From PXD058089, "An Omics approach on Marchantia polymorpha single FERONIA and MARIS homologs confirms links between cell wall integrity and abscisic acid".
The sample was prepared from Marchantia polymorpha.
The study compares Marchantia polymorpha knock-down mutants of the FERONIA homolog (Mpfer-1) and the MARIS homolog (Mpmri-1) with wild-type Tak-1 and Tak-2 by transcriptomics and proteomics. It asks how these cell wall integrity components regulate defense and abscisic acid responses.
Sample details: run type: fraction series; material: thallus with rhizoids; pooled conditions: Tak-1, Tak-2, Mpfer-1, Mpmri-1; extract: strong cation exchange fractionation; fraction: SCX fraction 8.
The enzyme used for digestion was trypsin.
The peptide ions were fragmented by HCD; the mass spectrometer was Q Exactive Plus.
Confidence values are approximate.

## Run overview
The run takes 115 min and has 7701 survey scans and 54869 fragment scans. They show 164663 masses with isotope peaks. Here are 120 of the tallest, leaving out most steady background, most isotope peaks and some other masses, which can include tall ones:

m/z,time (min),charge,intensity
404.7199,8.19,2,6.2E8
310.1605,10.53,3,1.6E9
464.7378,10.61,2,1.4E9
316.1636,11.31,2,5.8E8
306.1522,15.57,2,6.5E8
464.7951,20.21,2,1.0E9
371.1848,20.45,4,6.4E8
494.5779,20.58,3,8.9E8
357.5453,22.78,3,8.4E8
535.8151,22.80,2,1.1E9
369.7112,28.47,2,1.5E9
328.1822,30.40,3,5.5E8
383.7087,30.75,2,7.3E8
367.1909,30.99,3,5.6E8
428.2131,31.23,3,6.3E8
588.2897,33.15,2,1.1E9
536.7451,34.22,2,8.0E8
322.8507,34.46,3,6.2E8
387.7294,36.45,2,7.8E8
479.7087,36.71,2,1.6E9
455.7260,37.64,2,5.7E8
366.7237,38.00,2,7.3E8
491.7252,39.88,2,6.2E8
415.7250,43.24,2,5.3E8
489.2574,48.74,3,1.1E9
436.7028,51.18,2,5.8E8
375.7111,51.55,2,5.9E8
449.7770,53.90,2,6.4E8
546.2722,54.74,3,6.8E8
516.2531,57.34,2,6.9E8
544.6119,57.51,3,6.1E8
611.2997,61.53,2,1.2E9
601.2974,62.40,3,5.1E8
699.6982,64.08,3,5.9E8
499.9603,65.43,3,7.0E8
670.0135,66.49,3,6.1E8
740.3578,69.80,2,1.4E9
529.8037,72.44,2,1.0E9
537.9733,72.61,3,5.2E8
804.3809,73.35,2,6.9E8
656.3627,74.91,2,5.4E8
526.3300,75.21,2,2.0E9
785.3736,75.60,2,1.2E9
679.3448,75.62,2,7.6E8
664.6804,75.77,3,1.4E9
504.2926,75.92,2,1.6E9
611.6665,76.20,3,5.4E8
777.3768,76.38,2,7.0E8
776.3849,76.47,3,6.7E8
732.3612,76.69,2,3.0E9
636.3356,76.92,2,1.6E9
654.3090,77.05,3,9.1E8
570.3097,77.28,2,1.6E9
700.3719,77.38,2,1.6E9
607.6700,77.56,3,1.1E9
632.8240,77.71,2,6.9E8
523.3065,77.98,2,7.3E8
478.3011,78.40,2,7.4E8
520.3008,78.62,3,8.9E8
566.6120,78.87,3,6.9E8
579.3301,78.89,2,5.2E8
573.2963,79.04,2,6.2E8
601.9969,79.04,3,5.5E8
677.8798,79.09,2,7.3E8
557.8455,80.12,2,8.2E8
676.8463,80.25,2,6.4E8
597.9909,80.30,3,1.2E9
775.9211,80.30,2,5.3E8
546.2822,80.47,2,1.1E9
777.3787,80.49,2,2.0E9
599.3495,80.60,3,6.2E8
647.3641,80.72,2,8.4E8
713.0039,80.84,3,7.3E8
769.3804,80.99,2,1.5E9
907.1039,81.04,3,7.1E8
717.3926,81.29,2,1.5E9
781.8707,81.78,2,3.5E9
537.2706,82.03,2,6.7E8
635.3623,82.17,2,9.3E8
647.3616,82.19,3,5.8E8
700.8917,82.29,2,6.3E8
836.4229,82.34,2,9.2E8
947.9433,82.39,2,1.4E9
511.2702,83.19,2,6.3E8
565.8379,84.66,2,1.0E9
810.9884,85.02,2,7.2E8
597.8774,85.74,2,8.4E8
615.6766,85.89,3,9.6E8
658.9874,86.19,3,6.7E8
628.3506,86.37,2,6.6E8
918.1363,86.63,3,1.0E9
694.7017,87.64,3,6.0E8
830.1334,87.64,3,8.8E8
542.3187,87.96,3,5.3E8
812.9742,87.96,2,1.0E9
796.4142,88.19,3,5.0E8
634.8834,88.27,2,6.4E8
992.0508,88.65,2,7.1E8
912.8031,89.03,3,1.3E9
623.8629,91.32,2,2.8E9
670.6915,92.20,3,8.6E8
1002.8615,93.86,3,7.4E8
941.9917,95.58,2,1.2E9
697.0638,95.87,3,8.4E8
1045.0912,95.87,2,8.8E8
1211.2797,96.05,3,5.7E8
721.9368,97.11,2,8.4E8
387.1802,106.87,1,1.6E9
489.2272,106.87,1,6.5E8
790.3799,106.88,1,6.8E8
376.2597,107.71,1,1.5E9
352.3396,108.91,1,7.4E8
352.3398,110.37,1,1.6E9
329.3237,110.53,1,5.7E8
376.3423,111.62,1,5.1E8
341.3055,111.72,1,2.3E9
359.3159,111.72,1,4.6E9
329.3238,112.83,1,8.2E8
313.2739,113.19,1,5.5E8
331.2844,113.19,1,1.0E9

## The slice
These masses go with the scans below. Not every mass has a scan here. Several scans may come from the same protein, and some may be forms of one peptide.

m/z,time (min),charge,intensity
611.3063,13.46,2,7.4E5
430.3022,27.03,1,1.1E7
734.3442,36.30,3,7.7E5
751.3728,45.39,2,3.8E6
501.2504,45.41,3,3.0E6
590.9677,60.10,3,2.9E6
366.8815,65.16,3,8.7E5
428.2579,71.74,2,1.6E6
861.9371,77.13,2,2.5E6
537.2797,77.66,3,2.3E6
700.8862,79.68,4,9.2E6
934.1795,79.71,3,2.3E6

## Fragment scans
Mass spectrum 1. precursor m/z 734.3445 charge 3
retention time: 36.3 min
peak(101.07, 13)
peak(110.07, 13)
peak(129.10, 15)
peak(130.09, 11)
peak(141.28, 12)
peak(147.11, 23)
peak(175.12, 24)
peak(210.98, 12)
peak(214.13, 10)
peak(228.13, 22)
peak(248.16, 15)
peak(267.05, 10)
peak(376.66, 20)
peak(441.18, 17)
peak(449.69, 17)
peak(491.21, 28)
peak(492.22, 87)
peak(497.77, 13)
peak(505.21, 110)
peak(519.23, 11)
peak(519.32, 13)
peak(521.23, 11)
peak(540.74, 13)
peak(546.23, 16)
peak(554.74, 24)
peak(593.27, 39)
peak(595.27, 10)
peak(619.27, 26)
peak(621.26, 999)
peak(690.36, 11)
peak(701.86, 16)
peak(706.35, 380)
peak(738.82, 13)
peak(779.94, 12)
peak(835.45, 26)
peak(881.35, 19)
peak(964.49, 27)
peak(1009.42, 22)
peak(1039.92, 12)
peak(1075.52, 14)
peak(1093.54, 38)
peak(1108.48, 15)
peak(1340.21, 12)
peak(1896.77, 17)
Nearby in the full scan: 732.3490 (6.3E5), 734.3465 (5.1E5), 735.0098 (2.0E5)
Ranking:
1) ANHYHEEQVEETNTSALTK (99%)
Protein: HTH OST-type domain-containing protein (AXG93_3802s1050, A0A176VIK3)
Annotated peaks:
147.11 → y1+
248.16 → y2+
519.32 → y5+
835.45 → y8+
964.49 → y9+
1093.54 → y10+
376.66 → b6++
881.35 → b7+
441.18 → b7++
1009.42 → b8+
505.21 → b8++
1108.48 → b9+
554.74 → b9++
619.27 → b10++
129.10 → y1-H2O+
130.09 → y1-NH3+
1075.52 → y10-H2O+
546.23 → b9-NH3++
101.07 → Imm-Q
110.07 → Imm-H

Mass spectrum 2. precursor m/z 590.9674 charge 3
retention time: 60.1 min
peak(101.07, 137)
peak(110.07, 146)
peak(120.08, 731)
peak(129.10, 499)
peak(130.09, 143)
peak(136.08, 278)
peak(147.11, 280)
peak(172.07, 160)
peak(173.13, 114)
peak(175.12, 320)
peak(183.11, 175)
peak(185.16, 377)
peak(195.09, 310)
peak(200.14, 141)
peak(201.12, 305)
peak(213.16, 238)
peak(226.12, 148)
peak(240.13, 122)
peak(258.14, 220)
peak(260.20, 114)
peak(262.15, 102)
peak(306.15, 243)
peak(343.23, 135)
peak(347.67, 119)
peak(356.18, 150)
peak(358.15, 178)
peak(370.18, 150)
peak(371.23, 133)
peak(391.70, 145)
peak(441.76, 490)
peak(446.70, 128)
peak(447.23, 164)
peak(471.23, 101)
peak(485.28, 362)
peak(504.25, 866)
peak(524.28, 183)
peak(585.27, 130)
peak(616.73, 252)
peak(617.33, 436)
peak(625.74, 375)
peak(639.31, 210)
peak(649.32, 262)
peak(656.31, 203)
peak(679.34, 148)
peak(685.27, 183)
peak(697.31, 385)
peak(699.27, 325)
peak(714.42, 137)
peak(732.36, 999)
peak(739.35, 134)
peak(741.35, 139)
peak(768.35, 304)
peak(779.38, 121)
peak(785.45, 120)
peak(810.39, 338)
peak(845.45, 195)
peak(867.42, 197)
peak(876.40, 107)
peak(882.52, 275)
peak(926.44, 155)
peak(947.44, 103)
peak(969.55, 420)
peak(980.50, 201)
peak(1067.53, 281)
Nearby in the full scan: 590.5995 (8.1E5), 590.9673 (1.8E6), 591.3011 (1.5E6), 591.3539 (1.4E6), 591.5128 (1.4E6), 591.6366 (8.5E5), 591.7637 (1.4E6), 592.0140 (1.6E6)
Ranking:
1) GNNKPGPNFIDIGSANR (99%)
Protein: SUI1 domain-containing protein (MARPO_0055s0060, A0A2R6WVD0)
Annotated peaks:
175.12 → y1+
447.23 → y4+
504.25 → y5+
617.33 → y6+
732.36 → y7+
845.45 → y8+
679.34 → y13++
172.07 → b2+
779.38 → b8+
926.44 → b9+
240.13 → int. IGS-H2O
258.14 → int. IGS
120.08 → Imm-F

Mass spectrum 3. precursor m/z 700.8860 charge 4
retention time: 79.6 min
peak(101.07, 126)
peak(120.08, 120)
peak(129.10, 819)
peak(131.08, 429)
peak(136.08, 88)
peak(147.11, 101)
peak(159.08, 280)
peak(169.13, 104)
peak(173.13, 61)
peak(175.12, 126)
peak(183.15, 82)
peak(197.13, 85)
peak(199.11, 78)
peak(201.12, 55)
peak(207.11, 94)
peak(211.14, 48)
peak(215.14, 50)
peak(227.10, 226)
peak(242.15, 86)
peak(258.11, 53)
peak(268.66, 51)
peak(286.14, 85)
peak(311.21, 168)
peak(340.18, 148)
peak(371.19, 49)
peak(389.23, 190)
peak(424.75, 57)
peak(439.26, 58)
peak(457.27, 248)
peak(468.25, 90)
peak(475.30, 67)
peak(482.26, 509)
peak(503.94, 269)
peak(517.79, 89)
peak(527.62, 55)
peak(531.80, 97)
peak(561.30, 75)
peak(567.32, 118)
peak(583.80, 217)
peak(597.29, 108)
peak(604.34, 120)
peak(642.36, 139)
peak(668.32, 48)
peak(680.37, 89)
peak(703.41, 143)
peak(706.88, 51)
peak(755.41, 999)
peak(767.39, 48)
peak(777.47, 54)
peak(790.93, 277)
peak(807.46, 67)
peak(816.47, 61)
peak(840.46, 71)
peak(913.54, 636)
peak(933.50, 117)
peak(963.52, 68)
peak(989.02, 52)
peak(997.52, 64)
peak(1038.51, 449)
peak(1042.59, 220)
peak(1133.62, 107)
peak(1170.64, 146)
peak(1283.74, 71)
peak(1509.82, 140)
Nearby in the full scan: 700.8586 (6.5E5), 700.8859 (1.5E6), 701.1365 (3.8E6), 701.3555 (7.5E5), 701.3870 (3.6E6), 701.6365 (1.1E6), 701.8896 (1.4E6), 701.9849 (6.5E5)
Ranking:
1) SAPVKNPLQADVAPELQEPIVEATKR (99%)
Protein: SUI1 domain-containing protein (MARPO_0055s0060, A0A2R6WVD0)
Annotated peaks:
175.12 → y1+
475.30 → y4+
604.34 → y5+
703.41 → y6+
913.54 → y8+
457.27 → y8++
1042.59 → y9+
1170.64 → y10+
1283.74 → y11+
642.36 → y11++
706.88 → y12++
1509.82 → y13+
755.41 → y13++
503.94 → y13+++
790.93 → y14++
527.62 → y14+++
840.46 → y15++
933.50 → y17++
997.52 → y18++
159.08 → b2+
242.15 → b5++
807.46 → b8+
561.30 → b11++
989.02 → y18-NH3++
131.08 → a2+
169.13 → int. PV-CO
183.15 → int. PL-CO
197.13 → int. PV
199.11 → int. PE-CO
211.14 → int. PL
227.10 → int. PE
258.11 → int. QE
286.14 → int. ADV
340.18 → int. PEL
371.19 → int. ELQ
439.26 → int. PVKN
468.25 → int. PELQ
597.29 → int. PELQE
101.07 → Imm-Q

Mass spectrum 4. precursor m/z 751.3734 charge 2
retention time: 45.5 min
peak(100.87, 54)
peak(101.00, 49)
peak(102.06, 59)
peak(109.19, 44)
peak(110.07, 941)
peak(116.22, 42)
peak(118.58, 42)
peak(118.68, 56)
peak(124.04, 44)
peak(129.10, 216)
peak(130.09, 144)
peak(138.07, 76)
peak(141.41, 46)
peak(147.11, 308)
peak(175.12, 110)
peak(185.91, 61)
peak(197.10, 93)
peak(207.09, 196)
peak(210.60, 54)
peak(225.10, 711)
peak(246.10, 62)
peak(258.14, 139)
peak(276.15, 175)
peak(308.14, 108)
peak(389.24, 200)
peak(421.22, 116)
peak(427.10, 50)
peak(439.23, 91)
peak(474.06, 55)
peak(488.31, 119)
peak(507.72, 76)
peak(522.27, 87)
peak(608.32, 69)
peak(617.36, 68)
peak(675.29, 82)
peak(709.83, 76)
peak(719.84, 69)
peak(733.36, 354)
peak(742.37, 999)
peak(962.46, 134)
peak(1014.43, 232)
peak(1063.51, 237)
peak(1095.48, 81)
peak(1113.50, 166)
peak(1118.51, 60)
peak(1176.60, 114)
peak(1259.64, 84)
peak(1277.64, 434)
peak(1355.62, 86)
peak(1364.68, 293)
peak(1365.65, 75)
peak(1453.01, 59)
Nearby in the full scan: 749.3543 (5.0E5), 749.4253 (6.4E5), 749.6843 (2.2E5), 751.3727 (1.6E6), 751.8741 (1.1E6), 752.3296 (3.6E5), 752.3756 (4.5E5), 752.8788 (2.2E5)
Ranking:
1) HSTITSEEEVLEK (99%)
Protein: Fe-S cluster assembly factor HCF101, chloroplastic (AXG93_1669s1020, A0A176W408)
Annotated peaks:
147.11 → y1+
276.15 → y2+
389.24 → y3+
488.31 → y4+
962.46 → y8+
1063.51 → y9+
1176.60 → y10+
1277.64 → y11+
1364.68 → y12+
225.10 → b2+
439.23 → b4+
1014.43 → b9+
507.72 → b9++
1113.50 → b10+
1355.62 → b12+
129.10 → y1-H2O+
130.09 → y1-NH3+
258.14 → y2-H2O+
1259.64 → y11-H2O+
207.09 → b2-H2O+
308.14 → b3-H2O+
421.22 → b4-H2O+
522.27 → b5-H2O+
1095.48 → b10-H2O+
197.10 → a2+
742.37 → precursor-H2O++
102.06 → Imm-E
110.07 → Imm-H

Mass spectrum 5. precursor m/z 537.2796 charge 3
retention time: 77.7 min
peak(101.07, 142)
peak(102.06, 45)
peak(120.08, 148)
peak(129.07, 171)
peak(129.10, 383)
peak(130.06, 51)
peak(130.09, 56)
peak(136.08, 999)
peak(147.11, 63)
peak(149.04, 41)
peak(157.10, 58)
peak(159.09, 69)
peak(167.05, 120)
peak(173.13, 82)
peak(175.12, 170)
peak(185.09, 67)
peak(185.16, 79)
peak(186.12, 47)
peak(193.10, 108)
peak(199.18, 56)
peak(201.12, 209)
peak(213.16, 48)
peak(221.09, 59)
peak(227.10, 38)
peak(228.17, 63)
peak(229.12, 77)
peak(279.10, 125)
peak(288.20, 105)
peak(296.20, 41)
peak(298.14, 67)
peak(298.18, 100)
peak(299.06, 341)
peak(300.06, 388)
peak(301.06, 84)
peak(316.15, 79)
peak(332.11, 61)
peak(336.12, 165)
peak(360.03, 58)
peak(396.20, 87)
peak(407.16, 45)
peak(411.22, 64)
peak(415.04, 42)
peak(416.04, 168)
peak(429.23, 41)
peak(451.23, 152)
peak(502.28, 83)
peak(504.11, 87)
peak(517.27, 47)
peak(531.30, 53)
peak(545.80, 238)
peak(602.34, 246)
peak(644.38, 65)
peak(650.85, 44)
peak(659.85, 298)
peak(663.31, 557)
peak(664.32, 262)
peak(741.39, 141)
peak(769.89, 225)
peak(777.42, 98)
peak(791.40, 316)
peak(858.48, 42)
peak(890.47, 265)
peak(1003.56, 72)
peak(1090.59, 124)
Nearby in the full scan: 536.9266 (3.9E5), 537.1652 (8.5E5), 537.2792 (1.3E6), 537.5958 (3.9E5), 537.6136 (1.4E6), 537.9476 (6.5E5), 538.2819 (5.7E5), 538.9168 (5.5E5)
Ranking:
1) AGYDLSLVKPDFER (99%)
Protein: HTH OST-type domain-containing protein (AXG93_3802s1050, A0A176VIK3)
Annotated peaks:
175.12 → y1+
451.23 → y3+
663.31 → y5+
791.40 → y6+
396.20 → y6++
890.47 → y7+
1003.56 → y8+
502.28 → y8++
1090.59 → y9+
545.80 → y9++
602.34 → y10++
659.85 → y11++
741.39 → y12++
769.89 → y13++
129.07 → b2+
407.16 → b4+
650.85 → y11-H2O++
101.07 → a2+
173.13 → int. LS-CO
185.16 → int. LV-CO
193.10 → int. GY-CO
201.12 → int. LS
213.16 → int. LV
221.09 → int. GY
228.17 → int. VK
229.12 → int. DL
279.10 → int. YD
298.14 → int. DLS-H2O
316.15 → int. DLS
336.12 → int. GYD
429.23 → int. DLSL
102.06 → Imm-E
120.08 → Imm-F
136.08 → Imm-Y

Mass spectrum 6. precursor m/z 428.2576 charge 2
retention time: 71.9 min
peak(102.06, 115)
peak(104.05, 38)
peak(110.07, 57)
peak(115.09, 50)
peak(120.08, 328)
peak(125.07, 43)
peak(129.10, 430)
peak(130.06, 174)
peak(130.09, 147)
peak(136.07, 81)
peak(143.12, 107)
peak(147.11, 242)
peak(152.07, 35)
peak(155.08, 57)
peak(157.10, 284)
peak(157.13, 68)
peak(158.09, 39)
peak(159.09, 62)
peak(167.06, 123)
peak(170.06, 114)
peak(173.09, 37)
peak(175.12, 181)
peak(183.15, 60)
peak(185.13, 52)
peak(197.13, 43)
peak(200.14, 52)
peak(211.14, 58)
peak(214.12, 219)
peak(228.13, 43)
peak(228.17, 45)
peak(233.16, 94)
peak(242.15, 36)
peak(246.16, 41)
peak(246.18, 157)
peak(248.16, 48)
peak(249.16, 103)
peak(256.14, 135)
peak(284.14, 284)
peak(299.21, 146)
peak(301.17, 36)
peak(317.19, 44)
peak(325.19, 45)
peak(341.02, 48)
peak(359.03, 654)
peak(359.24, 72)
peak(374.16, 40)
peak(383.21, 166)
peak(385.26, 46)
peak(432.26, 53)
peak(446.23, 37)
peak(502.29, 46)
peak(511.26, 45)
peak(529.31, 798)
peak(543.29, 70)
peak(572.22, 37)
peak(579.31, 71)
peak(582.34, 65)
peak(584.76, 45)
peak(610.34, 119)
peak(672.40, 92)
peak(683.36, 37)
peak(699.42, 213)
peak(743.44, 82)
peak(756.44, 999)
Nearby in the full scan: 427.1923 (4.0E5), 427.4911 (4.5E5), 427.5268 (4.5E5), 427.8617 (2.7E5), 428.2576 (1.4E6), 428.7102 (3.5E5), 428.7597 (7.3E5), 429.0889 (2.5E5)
Ranking:
1) VGGLPWVK (99%)
Protein: Fe-S cluster assembly factor HCF101, chloroplastic (AXG93_1669s1020, A0A176W408)
Annotated peaks:
147.11 → y1+
246.18 → y2+
432.26 → y3+
529.31 → y4+
699.42 → y6+
756.44 → y7+
157.10 → b2+
214.12 → b3+
610.34 → b6+
130.09 → y1-NH3+
228.17 → y2-H2O+
129.10 → a2+
582.34 → a6+
183.15 → int. LP-CO
211.14 → int. LP
228.13 → int. GGL
256.14 → int. PW-CO
284.14 → int. PW
325.19 → int. GGLP
383.21 → int. PWV
159.09 → Imm-W

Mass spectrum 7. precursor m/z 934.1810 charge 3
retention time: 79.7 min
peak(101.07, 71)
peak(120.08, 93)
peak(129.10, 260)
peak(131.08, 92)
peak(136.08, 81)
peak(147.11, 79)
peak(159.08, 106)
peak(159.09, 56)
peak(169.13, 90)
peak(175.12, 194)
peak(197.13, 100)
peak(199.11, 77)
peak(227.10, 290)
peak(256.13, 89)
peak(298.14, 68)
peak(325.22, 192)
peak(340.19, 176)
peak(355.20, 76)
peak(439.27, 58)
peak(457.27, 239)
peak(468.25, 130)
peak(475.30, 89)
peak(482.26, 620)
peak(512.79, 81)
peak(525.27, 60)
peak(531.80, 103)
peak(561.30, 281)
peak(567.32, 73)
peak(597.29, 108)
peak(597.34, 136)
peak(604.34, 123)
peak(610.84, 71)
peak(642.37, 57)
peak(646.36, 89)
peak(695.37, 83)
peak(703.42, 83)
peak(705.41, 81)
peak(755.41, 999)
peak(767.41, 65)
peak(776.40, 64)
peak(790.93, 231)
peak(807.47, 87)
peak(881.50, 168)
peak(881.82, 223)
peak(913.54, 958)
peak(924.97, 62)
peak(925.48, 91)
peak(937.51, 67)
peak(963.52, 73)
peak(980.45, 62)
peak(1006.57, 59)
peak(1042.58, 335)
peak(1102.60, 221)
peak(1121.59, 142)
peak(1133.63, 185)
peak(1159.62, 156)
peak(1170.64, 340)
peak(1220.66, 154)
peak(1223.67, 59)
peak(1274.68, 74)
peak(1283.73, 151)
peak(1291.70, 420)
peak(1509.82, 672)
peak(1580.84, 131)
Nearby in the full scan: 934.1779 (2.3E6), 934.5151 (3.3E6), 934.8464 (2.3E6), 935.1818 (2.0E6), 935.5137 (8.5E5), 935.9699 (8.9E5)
Same neutral mass as scan 3, in a different charge state and at about the same time. Recurring here: that scan's y8++, y9+, y10+, y11+, y11++, y13+, y13++ and y14++.
Ranking:
1) SAPVKNPLQADVAPELQEPIVEATKR (99%)
Protein: SUI1 domain-containing protein (MARPO_0055s0060, A0A2R6WVD0)
Annotated peaks:
175.12 → y1+
475.30 → y4+
604.34 → y5+
703.42 → y6+
913.54 → y8+
457.27 → y8++
1042.58 → y9+
1170.64 → y10+
1283.73 → y11+
642.37 → y11++
1509.82 → y13+
755.41 → y13++
1580.84 → y14+
790.93 → y14++
1102.60 → y20++
1159.62 → y21++
1223.67 → y22++
159.08 → b2+
256.13 → b3+
355.20 → b4+
597.34 → b6+
807.47 → b8+
1006.57 → b10+
1121.59 → b11+
561.30 → b11++
1220.66 → b12+
610.84 → b12++
1291.70 → b13+
646.36 → b13++
512.79 → y9-H2O++
924.97 → y17-NH3++
1274.68 → b13-NH3+
131.08 → a2+
169.13 → int. PV-CO
197.13 → int. PV
199.11 → int. PE-CO
227.10 → int. PE
298.14 → int. APE
325.22 → int. PVK
340.19 → int. PEL
439.27 → int. PVKN
468.25 → int. PELQ
101.07 → Imm-Q
925.48 → y17-NH3++ iso1

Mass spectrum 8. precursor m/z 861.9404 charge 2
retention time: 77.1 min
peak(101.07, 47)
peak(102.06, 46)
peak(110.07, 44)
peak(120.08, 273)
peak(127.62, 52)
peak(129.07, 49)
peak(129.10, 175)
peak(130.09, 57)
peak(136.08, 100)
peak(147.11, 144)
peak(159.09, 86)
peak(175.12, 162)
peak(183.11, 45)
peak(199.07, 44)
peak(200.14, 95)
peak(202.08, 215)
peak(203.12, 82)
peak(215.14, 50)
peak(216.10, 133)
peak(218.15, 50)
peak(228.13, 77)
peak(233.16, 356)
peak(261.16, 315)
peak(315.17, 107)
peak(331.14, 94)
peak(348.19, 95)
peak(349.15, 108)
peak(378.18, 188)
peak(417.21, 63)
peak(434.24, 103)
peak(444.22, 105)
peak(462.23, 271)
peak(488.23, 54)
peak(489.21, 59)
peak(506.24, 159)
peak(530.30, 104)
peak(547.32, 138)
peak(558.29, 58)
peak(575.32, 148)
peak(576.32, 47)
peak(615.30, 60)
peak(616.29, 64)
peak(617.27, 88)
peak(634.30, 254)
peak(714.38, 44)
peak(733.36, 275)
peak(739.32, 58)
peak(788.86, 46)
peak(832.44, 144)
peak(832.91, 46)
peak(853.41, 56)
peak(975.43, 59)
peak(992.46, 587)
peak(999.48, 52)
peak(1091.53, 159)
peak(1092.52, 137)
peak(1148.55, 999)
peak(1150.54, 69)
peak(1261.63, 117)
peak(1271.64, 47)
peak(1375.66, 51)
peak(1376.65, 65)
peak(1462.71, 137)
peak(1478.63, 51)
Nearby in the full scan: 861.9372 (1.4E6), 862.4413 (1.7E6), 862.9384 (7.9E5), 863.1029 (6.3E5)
Ranking:
1) IFSNIGVC(cam)VVQQC(cam)AK (99%)
Protein: Fe-S cluster assembly factor HCF101, chloroplastic (AXG93_1669s1020, A0A176W408)
Annotated peaks:
147.11 → y1+
218.15 → y2+
378.18 → y3+
506.24 → y4+
634.30 → y5+
733.36 → y6+
832.44 → y7+
992.46 → y8+
1091.53 → y9+
1148.55 → y10+
1261.63 → y11+
1462.71 → y13+
261.16 → b2+
348.19 → b3+
462.23 → b4+
575.32 → b5+
129.10 → y1-H2O+
130.09 → y1-NH3+
200.14 → y2-H2O+
489.21 → y4-NH3+
617.27 → y5-NH3+
975.43 → y8-NH3+
488.23 → y8-NH3++
444.22 → b4-H2O+
558.29 → b5-NH3+
615.30 → b6-NH3+
714.38 → b7-NH3+
233.16 → a2+
434.24 → a4+
547.32 → a5+
202.08 → int. SN
228.13 → int. NI
315.17 → int. SNI
331.14 → int. FSN-H2O
349.15 → int. FSN
101.07 → Imm-Q
120.08 → Imm-F

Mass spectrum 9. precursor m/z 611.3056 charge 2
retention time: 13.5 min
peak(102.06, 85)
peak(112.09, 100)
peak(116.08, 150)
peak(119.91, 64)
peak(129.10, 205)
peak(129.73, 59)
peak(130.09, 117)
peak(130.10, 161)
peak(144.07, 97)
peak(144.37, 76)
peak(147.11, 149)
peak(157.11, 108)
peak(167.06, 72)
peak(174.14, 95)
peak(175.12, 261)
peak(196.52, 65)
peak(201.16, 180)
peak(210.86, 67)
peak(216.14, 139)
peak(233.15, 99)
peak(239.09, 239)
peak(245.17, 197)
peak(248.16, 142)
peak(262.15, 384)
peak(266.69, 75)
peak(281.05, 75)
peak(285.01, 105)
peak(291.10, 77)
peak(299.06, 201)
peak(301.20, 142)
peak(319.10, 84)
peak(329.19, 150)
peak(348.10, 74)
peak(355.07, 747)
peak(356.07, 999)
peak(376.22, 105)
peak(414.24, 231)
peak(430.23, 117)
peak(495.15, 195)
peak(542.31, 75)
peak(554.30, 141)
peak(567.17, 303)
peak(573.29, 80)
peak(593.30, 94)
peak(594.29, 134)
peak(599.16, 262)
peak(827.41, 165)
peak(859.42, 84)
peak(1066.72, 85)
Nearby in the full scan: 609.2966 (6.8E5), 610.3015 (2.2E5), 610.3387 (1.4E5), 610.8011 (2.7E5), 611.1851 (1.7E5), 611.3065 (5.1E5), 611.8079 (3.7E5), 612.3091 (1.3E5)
Ranking:
1) RKEQMEGTSR (80%)
Protein: HTH OST-type domain-containing protein (AXG93_3802s1050, A0A176VIK3), if the peptide is right
Annotated peaks:
175.12 → y1+
262.15 → y2+
414.24 → b3+
542.31 → b4+
157.11 → y1-H2O+
102.06 → Imm-E
112.09 → Imm-R-NH3

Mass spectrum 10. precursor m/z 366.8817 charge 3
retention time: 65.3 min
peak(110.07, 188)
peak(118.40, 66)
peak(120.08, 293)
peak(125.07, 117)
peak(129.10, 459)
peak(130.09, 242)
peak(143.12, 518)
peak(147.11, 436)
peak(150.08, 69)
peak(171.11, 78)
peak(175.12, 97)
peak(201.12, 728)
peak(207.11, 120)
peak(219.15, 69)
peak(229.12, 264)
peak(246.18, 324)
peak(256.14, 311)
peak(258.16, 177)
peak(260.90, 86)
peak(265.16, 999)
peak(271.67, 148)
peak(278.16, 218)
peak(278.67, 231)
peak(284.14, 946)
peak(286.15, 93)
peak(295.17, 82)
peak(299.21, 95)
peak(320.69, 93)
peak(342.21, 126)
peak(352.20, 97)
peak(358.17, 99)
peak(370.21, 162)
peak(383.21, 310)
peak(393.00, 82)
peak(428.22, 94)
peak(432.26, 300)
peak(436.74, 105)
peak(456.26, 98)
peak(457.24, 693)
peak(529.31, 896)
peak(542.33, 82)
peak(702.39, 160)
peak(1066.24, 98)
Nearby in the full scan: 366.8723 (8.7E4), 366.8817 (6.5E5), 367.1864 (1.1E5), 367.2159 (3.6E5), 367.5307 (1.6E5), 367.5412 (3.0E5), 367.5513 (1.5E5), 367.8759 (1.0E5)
Relative to scan 6, this peptide measures about 243.12 Da heavier. Shared peaks include that scan's y1+, y2+, y3+ and y4+. Shifted by that mass: that scan's b3+ to 457.24 (b5+ here).
Ranking:
1) DKVGGLPWVK (95%)
Protein: Fe-S cluster assembly factor HCF101, chloroplastic (AXG93_1669s1020, A0A176W408)
Annotated peaks:
147.11 → y1+
246.18 → y2+
432.26 → y3+
529.31 → y4+
265.16 → y4++
457.24 → b5+
129.10 → y1-H2O+
130.09 → y1-NH3+
370.21 → y7-NH3++
342.21 → int. KVGG
383.21 → int. PWV

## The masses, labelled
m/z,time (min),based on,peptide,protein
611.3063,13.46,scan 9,RKEQMEGTSR (uncertain),"HTH OST-type domain-containing protein (A0A176VIK3), if the peptide is right"
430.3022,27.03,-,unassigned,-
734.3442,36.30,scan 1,ANHYHEEQVEETNTSALTK,HTH OST-type domain-containing protein (A0A176VIK3)
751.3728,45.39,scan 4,HSTITSEEEVLEK,"Fe-S cluster assembly factor HCF101, chloroplastic (A0A176W408)"
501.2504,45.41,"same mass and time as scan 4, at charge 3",HSTITSEEEVLEK,"Fe-S cluster assembly factor HCF101, chloroplastic (A0A176W408)"
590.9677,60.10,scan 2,GNNKPGPNFIDIGSANR,SUI1 domain-containing protein (A0A2R6WVD0)
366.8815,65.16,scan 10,DKVGGLPWVK,"Fe-S cluster assembly factor HCF101, chloroplastic (A0A176W408)"
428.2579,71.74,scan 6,VGGLPWVK,"Fe-S cluster assembly factor HCF101, chloroplastic (A0A176W408)"
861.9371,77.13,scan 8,IFSNIGVC(cam)VVQQC(cam)AK,"Fe-S cluster assembly factor HCF101, chloroplastic (A0A176W408)"
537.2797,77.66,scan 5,AGYDLSLVKPDFER,HTH OST-type domain-containing protein (A0A176VIK3)
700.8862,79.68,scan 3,SAPVKNPLQADVAPELQEPIVEATKR,SUI1 domain-containing protein (A0A2R6WVD0)
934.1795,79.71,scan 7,SAPVKNPLQADVAPELQEPIVEATKR,SUI1 domain-containing protein (A0A2R6WVD0)

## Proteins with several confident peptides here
- Scans 1 and 5: 2 peptides of HTH OST-type domain-containing protein (AXG93_3802s1050, A0A176VIK3). These scans cover residues 1126-1139 and 1190-1208 of its 1735 residues. Scan 9 may belong here too.
- Scans 2, 3 and 7: 2 peptides of SUI1 domain-containing protein (MARPO_0055s0060, A0A2R6WVD0). These scans cover residues 40-56 and 84-109 of its 177 residues.
- Scans 4, 6, 8 and 10: 4 peptides of Fe-S cluster assembly factor HCF101, chloroplastic (AXG93_1669s1020, A0A176W408). These scans cover residues 162-174, 228-237 and 495-509 of its 665 residues.